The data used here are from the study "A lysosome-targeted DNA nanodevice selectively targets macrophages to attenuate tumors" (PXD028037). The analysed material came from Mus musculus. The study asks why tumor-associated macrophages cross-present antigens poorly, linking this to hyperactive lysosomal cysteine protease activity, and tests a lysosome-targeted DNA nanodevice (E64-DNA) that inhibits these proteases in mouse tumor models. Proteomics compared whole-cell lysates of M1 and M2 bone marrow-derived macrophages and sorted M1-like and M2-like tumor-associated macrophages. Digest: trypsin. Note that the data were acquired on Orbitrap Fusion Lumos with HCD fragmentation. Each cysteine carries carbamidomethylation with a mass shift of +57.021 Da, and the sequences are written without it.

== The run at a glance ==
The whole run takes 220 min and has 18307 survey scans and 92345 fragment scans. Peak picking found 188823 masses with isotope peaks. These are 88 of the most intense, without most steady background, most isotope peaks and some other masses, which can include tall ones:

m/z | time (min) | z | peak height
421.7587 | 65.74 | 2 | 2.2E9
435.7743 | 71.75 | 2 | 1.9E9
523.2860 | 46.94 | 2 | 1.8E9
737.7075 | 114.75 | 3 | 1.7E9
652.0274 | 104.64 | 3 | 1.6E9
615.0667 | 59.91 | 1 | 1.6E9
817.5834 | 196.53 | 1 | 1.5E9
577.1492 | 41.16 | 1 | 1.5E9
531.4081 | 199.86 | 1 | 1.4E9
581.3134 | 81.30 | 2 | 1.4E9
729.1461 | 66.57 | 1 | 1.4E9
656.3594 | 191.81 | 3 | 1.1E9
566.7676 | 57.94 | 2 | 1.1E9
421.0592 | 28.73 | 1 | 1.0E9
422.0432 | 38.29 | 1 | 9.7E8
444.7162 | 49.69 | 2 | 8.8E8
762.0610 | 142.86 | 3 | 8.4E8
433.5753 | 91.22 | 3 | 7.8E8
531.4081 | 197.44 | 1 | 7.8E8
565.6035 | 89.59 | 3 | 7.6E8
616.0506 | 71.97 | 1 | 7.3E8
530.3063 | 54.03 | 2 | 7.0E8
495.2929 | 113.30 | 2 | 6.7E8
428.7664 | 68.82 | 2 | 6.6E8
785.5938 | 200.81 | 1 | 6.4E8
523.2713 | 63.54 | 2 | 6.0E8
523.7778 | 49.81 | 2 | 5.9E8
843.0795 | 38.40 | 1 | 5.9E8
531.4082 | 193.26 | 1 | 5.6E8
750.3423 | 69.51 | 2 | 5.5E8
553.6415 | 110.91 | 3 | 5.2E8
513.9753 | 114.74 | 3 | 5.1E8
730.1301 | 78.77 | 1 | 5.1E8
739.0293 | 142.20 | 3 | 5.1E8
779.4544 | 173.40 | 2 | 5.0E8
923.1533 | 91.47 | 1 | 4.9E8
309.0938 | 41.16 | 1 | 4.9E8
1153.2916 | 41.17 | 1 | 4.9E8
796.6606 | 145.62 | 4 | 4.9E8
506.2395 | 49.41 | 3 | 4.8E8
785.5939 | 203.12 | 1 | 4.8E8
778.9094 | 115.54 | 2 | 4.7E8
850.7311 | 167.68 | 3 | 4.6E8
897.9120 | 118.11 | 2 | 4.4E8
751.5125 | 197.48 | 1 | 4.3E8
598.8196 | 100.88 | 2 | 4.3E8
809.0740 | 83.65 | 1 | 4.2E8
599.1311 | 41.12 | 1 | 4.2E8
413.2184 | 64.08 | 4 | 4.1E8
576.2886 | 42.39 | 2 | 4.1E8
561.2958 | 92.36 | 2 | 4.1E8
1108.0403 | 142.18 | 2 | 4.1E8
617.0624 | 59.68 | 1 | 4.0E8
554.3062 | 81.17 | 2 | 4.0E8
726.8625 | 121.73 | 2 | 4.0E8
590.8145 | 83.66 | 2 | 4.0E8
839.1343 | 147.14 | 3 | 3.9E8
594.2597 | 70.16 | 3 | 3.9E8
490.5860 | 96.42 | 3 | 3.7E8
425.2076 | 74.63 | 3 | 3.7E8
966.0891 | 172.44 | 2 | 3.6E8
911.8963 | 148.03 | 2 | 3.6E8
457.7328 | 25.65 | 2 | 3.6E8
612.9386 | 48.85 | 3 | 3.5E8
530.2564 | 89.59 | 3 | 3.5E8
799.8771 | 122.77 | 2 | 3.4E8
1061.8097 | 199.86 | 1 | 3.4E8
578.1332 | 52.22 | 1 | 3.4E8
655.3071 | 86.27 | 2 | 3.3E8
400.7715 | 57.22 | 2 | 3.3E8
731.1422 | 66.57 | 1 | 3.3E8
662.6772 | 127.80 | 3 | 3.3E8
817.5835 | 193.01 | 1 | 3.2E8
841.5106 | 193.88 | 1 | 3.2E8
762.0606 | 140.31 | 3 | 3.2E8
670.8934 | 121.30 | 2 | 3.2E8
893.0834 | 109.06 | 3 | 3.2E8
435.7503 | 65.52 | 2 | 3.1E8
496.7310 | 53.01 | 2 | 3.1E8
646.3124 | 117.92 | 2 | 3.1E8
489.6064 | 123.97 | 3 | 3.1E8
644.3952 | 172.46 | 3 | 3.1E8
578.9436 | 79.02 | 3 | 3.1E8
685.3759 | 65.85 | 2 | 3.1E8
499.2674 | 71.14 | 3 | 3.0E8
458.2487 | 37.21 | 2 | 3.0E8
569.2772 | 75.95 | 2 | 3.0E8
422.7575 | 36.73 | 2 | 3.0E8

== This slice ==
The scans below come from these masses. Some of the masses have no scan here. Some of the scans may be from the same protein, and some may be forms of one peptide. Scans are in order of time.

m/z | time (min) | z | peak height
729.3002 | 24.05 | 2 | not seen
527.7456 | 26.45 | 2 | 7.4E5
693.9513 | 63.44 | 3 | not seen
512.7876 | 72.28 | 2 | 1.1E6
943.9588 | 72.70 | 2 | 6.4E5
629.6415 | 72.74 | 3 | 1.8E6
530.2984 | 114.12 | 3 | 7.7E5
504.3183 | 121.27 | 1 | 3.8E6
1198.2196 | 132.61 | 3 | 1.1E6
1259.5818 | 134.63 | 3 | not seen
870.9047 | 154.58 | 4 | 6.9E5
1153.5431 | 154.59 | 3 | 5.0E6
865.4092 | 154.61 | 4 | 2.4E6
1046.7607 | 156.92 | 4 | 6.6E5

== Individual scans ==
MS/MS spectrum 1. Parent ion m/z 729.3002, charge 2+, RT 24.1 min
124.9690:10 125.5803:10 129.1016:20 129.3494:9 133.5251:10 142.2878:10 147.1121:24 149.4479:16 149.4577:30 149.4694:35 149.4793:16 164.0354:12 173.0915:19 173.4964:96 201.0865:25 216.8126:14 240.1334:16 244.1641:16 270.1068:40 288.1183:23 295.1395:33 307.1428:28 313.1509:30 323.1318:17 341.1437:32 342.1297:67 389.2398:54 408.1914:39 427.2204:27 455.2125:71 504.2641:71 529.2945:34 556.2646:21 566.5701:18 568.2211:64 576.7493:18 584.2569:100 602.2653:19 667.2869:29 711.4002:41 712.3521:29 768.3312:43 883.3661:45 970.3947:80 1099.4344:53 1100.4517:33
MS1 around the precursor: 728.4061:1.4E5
Marked peaks:
y1-H2O 129.1016
y1 147.1121
b3-H2O 270.1068
b3 288.1183
y2 307.1428
b4-H2O 341.1437
y3 408.1914
y4 568.2211
y5 667.2869
y6 768.3312
y7 883.3661
y8 970.3947
y9 1099.4344
Match: EGTAESDTVCTCK, probability 0.99
From: Tumor necrosis factor receptor superfamily member 5 (Cd40, P27512)

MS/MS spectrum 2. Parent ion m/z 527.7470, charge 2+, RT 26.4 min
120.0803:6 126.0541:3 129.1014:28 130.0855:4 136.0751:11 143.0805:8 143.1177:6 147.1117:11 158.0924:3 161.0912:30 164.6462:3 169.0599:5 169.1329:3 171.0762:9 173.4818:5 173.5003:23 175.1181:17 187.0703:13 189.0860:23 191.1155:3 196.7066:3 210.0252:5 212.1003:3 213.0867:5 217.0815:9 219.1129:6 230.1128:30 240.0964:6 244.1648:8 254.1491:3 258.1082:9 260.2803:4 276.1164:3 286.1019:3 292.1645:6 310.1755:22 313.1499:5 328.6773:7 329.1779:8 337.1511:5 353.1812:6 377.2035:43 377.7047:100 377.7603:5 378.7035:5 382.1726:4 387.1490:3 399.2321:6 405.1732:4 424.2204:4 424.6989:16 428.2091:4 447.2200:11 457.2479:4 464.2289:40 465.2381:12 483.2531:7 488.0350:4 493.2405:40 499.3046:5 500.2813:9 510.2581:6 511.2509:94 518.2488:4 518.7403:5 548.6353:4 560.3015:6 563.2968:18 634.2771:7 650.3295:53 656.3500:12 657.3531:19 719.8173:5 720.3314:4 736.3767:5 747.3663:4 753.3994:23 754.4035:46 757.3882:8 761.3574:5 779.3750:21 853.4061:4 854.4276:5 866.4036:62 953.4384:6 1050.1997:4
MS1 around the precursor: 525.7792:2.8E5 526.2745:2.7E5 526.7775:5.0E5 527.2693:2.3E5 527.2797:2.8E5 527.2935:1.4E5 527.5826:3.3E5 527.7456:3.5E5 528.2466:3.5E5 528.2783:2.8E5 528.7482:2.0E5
Marked peaks:
y1-NH3 158.0924
a2 161.0912
b2-H2O 171.0762
y1 175.1181
b2 189.0860
b3-H2O 258.1082
b3 276.1164
b4-H2O 387.1490
y8-H2O(2+) 424.6989
y4 464.2289
precursor-H2O(2+) 518.7403
y5 563.2968
y6 650.3295
y7-H2O 761.3574
y7 779.3750
y8 866.4036
y9 953.4384
Match: TSSESVGTMR, probability 0.99
From: Serine/threonine-protein kinase 3 (Stk3, Q9JI10)

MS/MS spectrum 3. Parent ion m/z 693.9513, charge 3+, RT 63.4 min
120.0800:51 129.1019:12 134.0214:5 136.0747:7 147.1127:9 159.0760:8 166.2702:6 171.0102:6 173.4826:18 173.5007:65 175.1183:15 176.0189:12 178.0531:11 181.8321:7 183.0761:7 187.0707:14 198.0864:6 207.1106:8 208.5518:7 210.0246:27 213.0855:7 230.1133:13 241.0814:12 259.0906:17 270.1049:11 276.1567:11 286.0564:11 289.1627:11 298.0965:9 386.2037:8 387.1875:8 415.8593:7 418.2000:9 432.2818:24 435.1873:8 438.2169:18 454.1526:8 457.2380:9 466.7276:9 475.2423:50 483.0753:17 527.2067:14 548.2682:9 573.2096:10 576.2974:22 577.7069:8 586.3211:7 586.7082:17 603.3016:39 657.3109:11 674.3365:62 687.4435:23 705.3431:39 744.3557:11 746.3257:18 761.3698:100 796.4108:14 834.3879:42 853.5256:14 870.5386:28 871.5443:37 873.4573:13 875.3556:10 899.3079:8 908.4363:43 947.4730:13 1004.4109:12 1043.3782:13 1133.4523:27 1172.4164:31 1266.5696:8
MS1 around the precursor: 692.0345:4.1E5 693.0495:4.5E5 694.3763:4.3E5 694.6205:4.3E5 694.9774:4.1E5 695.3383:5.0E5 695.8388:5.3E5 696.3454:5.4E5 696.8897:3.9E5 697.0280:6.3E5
Marked peaks:
imm. F 120.0800
y1 175.1183
b2-NH3 213.0855
b2 230.1133
y2 289.1627
int(EFSA) 435.1873
y3 475.2423
b4 527.2067
b10-H2O(2+) 577.7069
b10(2+) 586.7082
y4 603.3016
y5-NH3 657.3109
y5 674.3365
y6 761.3698
b7 899.3079
y7 908.4363
b9 1043.3782
b10 1172.4164
Match: TQCHPCDSGEFSAQWNR, probability 0.99
From: Tumor necrosis factor receptor superfamily member 5 (Cd40, P27512)

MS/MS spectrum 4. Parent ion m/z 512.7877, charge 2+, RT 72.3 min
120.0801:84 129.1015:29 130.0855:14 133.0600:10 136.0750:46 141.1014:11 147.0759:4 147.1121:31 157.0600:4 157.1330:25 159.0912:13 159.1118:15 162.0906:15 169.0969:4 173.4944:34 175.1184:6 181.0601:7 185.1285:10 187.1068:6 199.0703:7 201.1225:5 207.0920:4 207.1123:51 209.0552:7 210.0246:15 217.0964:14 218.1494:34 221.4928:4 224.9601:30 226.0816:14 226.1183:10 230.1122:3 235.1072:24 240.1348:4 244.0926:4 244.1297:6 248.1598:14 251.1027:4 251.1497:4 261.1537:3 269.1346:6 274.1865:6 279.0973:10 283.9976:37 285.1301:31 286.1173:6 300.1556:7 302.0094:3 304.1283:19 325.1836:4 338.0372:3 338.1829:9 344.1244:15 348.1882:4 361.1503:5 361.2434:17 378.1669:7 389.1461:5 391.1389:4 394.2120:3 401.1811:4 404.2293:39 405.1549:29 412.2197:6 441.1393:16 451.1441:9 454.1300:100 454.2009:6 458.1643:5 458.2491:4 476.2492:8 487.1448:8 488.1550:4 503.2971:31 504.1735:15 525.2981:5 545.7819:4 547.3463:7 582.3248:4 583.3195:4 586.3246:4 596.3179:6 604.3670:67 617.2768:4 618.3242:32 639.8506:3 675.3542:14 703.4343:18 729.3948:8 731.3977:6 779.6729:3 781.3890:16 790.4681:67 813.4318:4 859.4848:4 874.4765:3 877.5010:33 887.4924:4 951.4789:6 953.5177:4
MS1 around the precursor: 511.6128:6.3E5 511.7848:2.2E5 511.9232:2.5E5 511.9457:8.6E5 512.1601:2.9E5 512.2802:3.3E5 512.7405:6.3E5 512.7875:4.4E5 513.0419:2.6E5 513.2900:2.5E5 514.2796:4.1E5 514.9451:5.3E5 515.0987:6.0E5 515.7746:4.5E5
Marked peaks:
imm. F 120.0801
y1-H2O 129.1015
y1-NH3 130.0855
y1 147.1121
a2 207.1123
b2-H2O 217.0964
int(SVG-H2O) 226.1183
b2 235.1072
int(SVG) 244.1297
y2 248.1598
b3-H2O 304.1283
y3 361.2434
y5 547.3463
y6 604.3670
y7 703.4343
y8 790.4681
y9-H2O 859.4848
y9 877.5010
Match: FSSVGSVITK, probability 0.99
From: Tumor protein D52 (Tpd52, Q62393)

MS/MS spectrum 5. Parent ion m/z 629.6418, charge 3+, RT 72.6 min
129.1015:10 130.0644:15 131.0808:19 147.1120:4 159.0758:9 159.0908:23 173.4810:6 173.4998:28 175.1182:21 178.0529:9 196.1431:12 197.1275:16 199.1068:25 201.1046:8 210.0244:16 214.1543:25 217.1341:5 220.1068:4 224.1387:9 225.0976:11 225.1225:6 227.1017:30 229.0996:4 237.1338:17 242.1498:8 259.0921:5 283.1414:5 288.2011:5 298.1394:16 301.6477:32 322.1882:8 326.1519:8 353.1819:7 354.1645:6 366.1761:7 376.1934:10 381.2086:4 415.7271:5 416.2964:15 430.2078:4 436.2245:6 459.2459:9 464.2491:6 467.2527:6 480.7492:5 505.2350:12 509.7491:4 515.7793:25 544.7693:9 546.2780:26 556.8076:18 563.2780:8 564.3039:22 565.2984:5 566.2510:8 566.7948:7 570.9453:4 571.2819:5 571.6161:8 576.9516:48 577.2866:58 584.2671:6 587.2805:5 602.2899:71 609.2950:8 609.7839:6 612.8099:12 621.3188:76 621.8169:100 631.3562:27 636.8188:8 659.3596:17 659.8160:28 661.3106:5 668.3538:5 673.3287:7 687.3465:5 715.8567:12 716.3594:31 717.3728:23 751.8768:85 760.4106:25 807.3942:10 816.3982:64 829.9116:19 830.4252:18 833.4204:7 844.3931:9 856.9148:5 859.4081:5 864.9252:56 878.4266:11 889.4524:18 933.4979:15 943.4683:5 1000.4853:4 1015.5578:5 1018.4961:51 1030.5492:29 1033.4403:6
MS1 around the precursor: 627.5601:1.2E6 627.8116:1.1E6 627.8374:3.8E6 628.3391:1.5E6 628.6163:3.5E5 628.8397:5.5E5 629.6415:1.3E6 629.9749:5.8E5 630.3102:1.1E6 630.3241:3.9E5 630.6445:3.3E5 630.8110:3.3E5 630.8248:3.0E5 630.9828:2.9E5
Marked peaks:
a2 131.0808
b2 159.0758
y1 175.1182
int(APE) 298.1394
y6(2+) 415.7271
y8(2+) 544.7693
y14(3+) 576.9516
y14(3+) M+1 577.2866
y9(2+) 609.2950
y10(2+) 659.8160
y11(2+) 716.3594
y12(2+) 751.8768
y13-H2O(2+) 807.3942
y13(2+) 816.3982
b15(2+) 856.9148
y14(2+) 864.9252
Match: SAPEALTEEEQEELRR, probability 0.99
From: Tumor protein D52 (Tpd52, Q62393)

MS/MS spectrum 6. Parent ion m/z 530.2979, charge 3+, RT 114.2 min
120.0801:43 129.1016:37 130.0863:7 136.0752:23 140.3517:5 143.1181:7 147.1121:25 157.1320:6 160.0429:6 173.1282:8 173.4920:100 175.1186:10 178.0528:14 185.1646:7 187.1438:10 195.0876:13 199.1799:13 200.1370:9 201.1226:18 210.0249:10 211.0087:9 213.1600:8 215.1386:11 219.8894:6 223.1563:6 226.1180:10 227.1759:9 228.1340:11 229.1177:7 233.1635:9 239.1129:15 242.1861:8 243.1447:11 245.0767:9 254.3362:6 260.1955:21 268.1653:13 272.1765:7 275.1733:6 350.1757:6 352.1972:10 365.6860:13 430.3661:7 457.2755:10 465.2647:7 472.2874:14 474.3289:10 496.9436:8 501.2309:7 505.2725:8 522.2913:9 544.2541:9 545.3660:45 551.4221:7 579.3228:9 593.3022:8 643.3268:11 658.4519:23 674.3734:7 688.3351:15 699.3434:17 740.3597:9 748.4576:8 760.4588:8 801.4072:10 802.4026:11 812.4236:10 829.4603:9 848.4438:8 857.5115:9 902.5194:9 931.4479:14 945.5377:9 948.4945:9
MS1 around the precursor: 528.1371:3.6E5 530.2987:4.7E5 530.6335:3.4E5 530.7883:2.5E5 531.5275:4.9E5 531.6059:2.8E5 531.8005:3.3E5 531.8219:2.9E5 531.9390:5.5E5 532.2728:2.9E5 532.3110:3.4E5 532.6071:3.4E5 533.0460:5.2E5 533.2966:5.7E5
Marked peaks:
y1-H2O 129.1016
y1-NH3 130.0863
y1 147.1121
y3(2+) 187.1438
b2-NH3 226.1180
y2-H2O 242.1861
b2 243.1447
y2 260.1955
b4 457.2755
y4 474.3289
y5 545.3660
y6 658.4519
b7 802.4026
y8 902.5194
b8 931.4479
Match: NKTLTEDEIATILK, probability 0.99
From: Serine/threonine-protein kinase 3 (Stk3, Q9JI10)

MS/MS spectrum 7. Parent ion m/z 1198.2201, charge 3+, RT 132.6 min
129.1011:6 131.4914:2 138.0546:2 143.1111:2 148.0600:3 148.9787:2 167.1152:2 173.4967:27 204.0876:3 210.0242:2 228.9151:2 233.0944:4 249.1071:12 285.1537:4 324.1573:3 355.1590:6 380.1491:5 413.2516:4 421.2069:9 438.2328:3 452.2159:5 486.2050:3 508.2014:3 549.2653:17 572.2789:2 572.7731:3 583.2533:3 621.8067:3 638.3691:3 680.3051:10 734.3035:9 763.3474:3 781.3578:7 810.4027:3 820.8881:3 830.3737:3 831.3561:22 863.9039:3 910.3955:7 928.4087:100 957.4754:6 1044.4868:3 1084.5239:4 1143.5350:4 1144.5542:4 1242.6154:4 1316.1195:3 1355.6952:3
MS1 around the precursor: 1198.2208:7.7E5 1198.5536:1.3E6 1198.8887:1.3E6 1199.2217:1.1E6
Marked peaks:
a2 129.1011
y1 148.0600
int(TM) 233.0944
y2 249.1071
b4 285.1537
int(EPP) 324.1573
int(PEQ) 355.1590
y3 380.1491
b5 413.2516
int(EPPP) 421.2069
int(PPEQ) 452.2159
int(PEQM) 486.2050
y4 508.2014
int(PPPEQ) 549.2653
b13(2+) 572.2789
int(PPEQM) 583.2533
b14(2+) 621.8067
b8 638.3691
int(PPPEQM) 680.3051
y6 734.3035
b10 810.4027
b18-NH3(2+) 820.8881
y7 831.3561
y8-H2O 910.3955
y8 928.4087
b11 957.4754
b13 1143.5350
b14 1242.6154
b15 1355.6952
Match: VGGAKPAGGDFGEVLNSTANATSTMTTEPPPEQMTE, probability 0.90
From: Tumor protein D52 (Tpd52, Q62393)

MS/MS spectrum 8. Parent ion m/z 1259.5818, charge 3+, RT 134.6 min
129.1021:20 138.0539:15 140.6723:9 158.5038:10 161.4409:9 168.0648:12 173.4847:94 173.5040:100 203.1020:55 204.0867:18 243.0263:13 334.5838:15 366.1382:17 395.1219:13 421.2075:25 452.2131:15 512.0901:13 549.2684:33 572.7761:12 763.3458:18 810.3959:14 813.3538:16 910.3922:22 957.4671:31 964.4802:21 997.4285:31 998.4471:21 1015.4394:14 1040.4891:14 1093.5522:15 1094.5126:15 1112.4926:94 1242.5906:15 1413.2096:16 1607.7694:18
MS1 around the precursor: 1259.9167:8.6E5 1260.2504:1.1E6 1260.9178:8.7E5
Relative to scan 7, the neutral mass is about 184.09 Da heavier. The peaks in common include scan 7's b10, b11 and b14. Shifted by that mass: that scan's y7 to 1015.4394 (y9 here), y8 to 1112.4926 (y10 here).
Marked peaks:
a2 129.1021
y2 203.1020
int(EPPP) 421.2075
int(PPEQ) 452.2131
b10 810.3959
b11 957.4671
y9-H2O 997.4285
y9 1015.4394
y10 1112.4926
b14 1242.5906
Match: VGGAKPAGGDFGEVLNSTANATSTMTTEPPPEQMTESP, probability 0.60; alternatively anything else, probability 0.40
From: Tumor protein D52 (Tpd52, Q62393), if the peptide is right

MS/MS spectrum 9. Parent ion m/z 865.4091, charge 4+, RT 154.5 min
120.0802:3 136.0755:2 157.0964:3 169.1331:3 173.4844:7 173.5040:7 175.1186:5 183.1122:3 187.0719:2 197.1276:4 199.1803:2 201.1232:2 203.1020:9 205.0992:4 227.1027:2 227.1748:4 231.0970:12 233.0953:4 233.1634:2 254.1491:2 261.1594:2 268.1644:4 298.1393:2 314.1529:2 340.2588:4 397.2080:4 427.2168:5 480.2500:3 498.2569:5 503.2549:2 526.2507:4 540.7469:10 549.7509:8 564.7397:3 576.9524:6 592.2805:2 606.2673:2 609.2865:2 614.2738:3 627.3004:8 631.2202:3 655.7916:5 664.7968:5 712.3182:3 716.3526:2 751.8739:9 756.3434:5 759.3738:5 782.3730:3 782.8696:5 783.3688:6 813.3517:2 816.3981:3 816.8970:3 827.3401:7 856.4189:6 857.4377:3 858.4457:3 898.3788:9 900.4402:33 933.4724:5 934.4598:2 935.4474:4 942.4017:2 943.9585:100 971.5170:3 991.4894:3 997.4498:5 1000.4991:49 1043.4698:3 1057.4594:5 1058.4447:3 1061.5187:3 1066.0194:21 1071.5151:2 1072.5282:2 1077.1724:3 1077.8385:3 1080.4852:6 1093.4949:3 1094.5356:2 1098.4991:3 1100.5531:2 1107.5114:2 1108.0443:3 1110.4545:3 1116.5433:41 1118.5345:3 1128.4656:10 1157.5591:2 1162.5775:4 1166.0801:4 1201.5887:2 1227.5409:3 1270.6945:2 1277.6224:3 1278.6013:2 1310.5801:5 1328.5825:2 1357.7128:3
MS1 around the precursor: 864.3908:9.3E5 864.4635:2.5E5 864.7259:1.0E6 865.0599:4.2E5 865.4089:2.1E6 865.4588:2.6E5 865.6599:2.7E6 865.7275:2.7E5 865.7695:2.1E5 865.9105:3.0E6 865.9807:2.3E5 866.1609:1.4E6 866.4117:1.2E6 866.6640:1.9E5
Compared with scan 5, this peptide measures about 1571.70 Da heavier. The peaks in common include scan 5's y1, y9(2+), y11(2+), y12(2+), y13(2+) and y14(3+). Moved by the same mass, divided by the ion's charge: that scan's y6(2+) to 1201.5887 (y21(2+) here).
Marked peaks:
int(PV-CO) 169.1331
y1 175.1186
int(VT-H2O) 183.1122
int(EG) 187.0719
int(PV) 197.1276
int(VT) 201.1232
a2 203.1020
int(TM-CO) 205.0992
int(EP) 227.1027
b2 231.0970
int(TM) 233.0953
int(PVA) 268.1644
int(APE) 298.1393
int(EPVA) 397.2080
b4 427.2168
y7(2+) 480.2500
b5 498.2569
int(PVAEE) 526.2507
y14(3+) 576.9524
y9(2+) 609.2865
b6 627.3004
y11(2+) 716.3526
y12(2+) 751.8739
b7 756.3434
b8 813.3517
y13(2+) 816.3981
y13(2+) M+1 816.8970
y14-NH3(2+) 856.4189
y15(2+) 900.4402
y16-NH3(2+) 935.4474
b9 942.4017
y16(2+) 943.9585
y17-H2O(2+) 991.4894
y17(2+) 1000.4991
y18(2+) 1066.0194
y8-NH3 1071.5151
y19-NH3(2+) 1108.0443
b11-H2O 1110.4545
y19(2+) 1116.5433
b11 1128.4656
y20-NH3(2+) 1157.5591
y20(2+) 1166.0801
y21(2+) 1201.5887
b12 1227.5409
b13-H2O 1310.5801
b13 1328.5825
Match: TEPVAEEGEDAVTMLSAPEALTEEEQEELRR, probability 0.99
From: Tumor protein D52 (Tpd52, Q62393)

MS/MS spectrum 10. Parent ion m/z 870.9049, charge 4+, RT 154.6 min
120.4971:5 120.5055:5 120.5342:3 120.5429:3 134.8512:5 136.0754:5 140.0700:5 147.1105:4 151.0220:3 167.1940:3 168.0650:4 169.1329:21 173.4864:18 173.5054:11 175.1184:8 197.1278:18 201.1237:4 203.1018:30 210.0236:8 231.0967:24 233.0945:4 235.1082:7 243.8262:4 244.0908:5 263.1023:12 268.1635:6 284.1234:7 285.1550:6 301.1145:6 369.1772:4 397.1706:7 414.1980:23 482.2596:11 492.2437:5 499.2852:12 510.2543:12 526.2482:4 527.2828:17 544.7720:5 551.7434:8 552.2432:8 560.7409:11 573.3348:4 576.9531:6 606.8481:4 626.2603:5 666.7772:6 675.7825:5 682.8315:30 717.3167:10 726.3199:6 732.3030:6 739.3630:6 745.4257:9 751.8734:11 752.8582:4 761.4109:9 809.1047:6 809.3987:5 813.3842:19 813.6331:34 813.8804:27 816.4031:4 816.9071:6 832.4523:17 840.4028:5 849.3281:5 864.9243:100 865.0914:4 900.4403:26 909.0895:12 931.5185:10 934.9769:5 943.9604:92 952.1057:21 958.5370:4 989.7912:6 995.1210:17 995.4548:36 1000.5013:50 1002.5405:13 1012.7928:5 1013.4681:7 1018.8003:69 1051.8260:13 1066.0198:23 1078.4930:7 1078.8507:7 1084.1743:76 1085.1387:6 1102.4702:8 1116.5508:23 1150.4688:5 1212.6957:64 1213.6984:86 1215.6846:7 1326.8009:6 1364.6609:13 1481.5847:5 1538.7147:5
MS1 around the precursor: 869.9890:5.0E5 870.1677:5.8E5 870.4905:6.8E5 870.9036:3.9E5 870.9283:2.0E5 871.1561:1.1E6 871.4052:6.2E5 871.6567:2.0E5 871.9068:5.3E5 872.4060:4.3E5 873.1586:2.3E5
Marked peaks: nothing assigned
Match: unidentified

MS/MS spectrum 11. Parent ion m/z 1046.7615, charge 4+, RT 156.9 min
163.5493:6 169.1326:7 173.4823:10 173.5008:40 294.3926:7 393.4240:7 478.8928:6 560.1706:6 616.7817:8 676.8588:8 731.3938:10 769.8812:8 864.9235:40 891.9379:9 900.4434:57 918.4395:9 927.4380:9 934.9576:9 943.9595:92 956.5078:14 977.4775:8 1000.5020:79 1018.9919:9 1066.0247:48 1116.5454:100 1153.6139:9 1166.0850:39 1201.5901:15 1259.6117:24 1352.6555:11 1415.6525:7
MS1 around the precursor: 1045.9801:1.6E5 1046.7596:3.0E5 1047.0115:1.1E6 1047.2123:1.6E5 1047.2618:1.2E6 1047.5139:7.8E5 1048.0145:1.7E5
Compared with scan 9, this peptide measures about 725.41 Da heavier. Recurring here: that scan's y15(2+), y16(2+), y17(2+), y18(2+), y19(2+), y20(2+) and y21(2+). Moved by the same mass: scan 9's b2 to 956.5078 (b9 here).
Marked peaks:
b13(2+) 676.8588
b15(2+) 769.8812
y14(2+) 864.9235
y15(2+) 900.4434
b18-H2O(2+) 918.4395
b18(2+) 927.4380
y16-H2O(2+) 934.9576
y16(2+) 943.9595
b9 956.5078
y17(2+) 1000.5020
b20-NH3(2+) 1018.9919
y18(2+) 1066.0247
y19(2+) 1116.5454
y20(2+) 1166.0850
y21(2+) 1201.5901
Match: GEQGLLKTEPVAEEGEDAVTMLSAPEALTEEEQEELRR, probability 0.90
From: a variant or close relative of Tumor protein D52 (Tpd52, Q62393)

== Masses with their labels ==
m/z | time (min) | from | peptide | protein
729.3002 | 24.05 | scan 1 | EGTAESDTVCTCK | Cd40
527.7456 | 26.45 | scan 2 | TSSESVGTMR | Stk3
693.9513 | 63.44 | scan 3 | TQCHPCDSGEFSAQWNR | Cd40
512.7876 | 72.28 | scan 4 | FSSVGSVITK | Tpd52
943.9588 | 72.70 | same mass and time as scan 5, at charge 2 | SAPEALTEEEQEELRR | Tpd52
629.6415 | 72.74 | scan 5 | SAPEALTEEEQEELRR | Tpd52
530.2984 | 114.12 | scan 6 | NKTLTEDEIATILK | Stk3
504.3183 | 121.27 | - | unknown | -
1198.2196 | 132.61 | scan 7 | VGGAKPAGGDFGEVLNSTANATSTMTTEPPPEQMTE | Tpd52
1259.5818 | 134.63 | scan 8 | VGGAKPAGGDFGEVLNSTANATSTMTTEPPPEQMTESP (uncertain) | Tpd52, if the peptide is right
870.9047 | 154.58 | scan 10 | unknown | -
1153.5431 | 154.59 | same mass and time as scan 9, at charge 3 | TEPVAEEGEDAVTMLSAPEALTEEEQEELRR | Tpd52
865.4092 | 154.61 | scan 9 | TEPVAEEGEDAVTMLSAPEALTEEEQEELRR | Tpd52
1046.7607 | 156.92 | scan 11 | GEQGLLKTEPVAEEGEDAVTMLSAPEALTEEEQEELRR | a variant or close relative of Tpd52

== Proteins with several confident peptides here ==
- Scans 1 and 3: 2 peptides of Tumor necrosis factor receptor superfamily member 5 (Cd40, P27512). These scans cover residues 57-73 and 94-106 of its 289 residues.
- Scans 2 and 6: 2 peptides of Serine/threonine-protein kinase 3 (Stk3, Q9JI10). These scans cover residues 115-128 and 329-338 of its 497 residues.
- Scans 4, 5, 7, 9 and 11: 5 peptides of Tumor protein D52 (Tpd52, Q62393) or of its close relatives. Scan 8 may belong here too.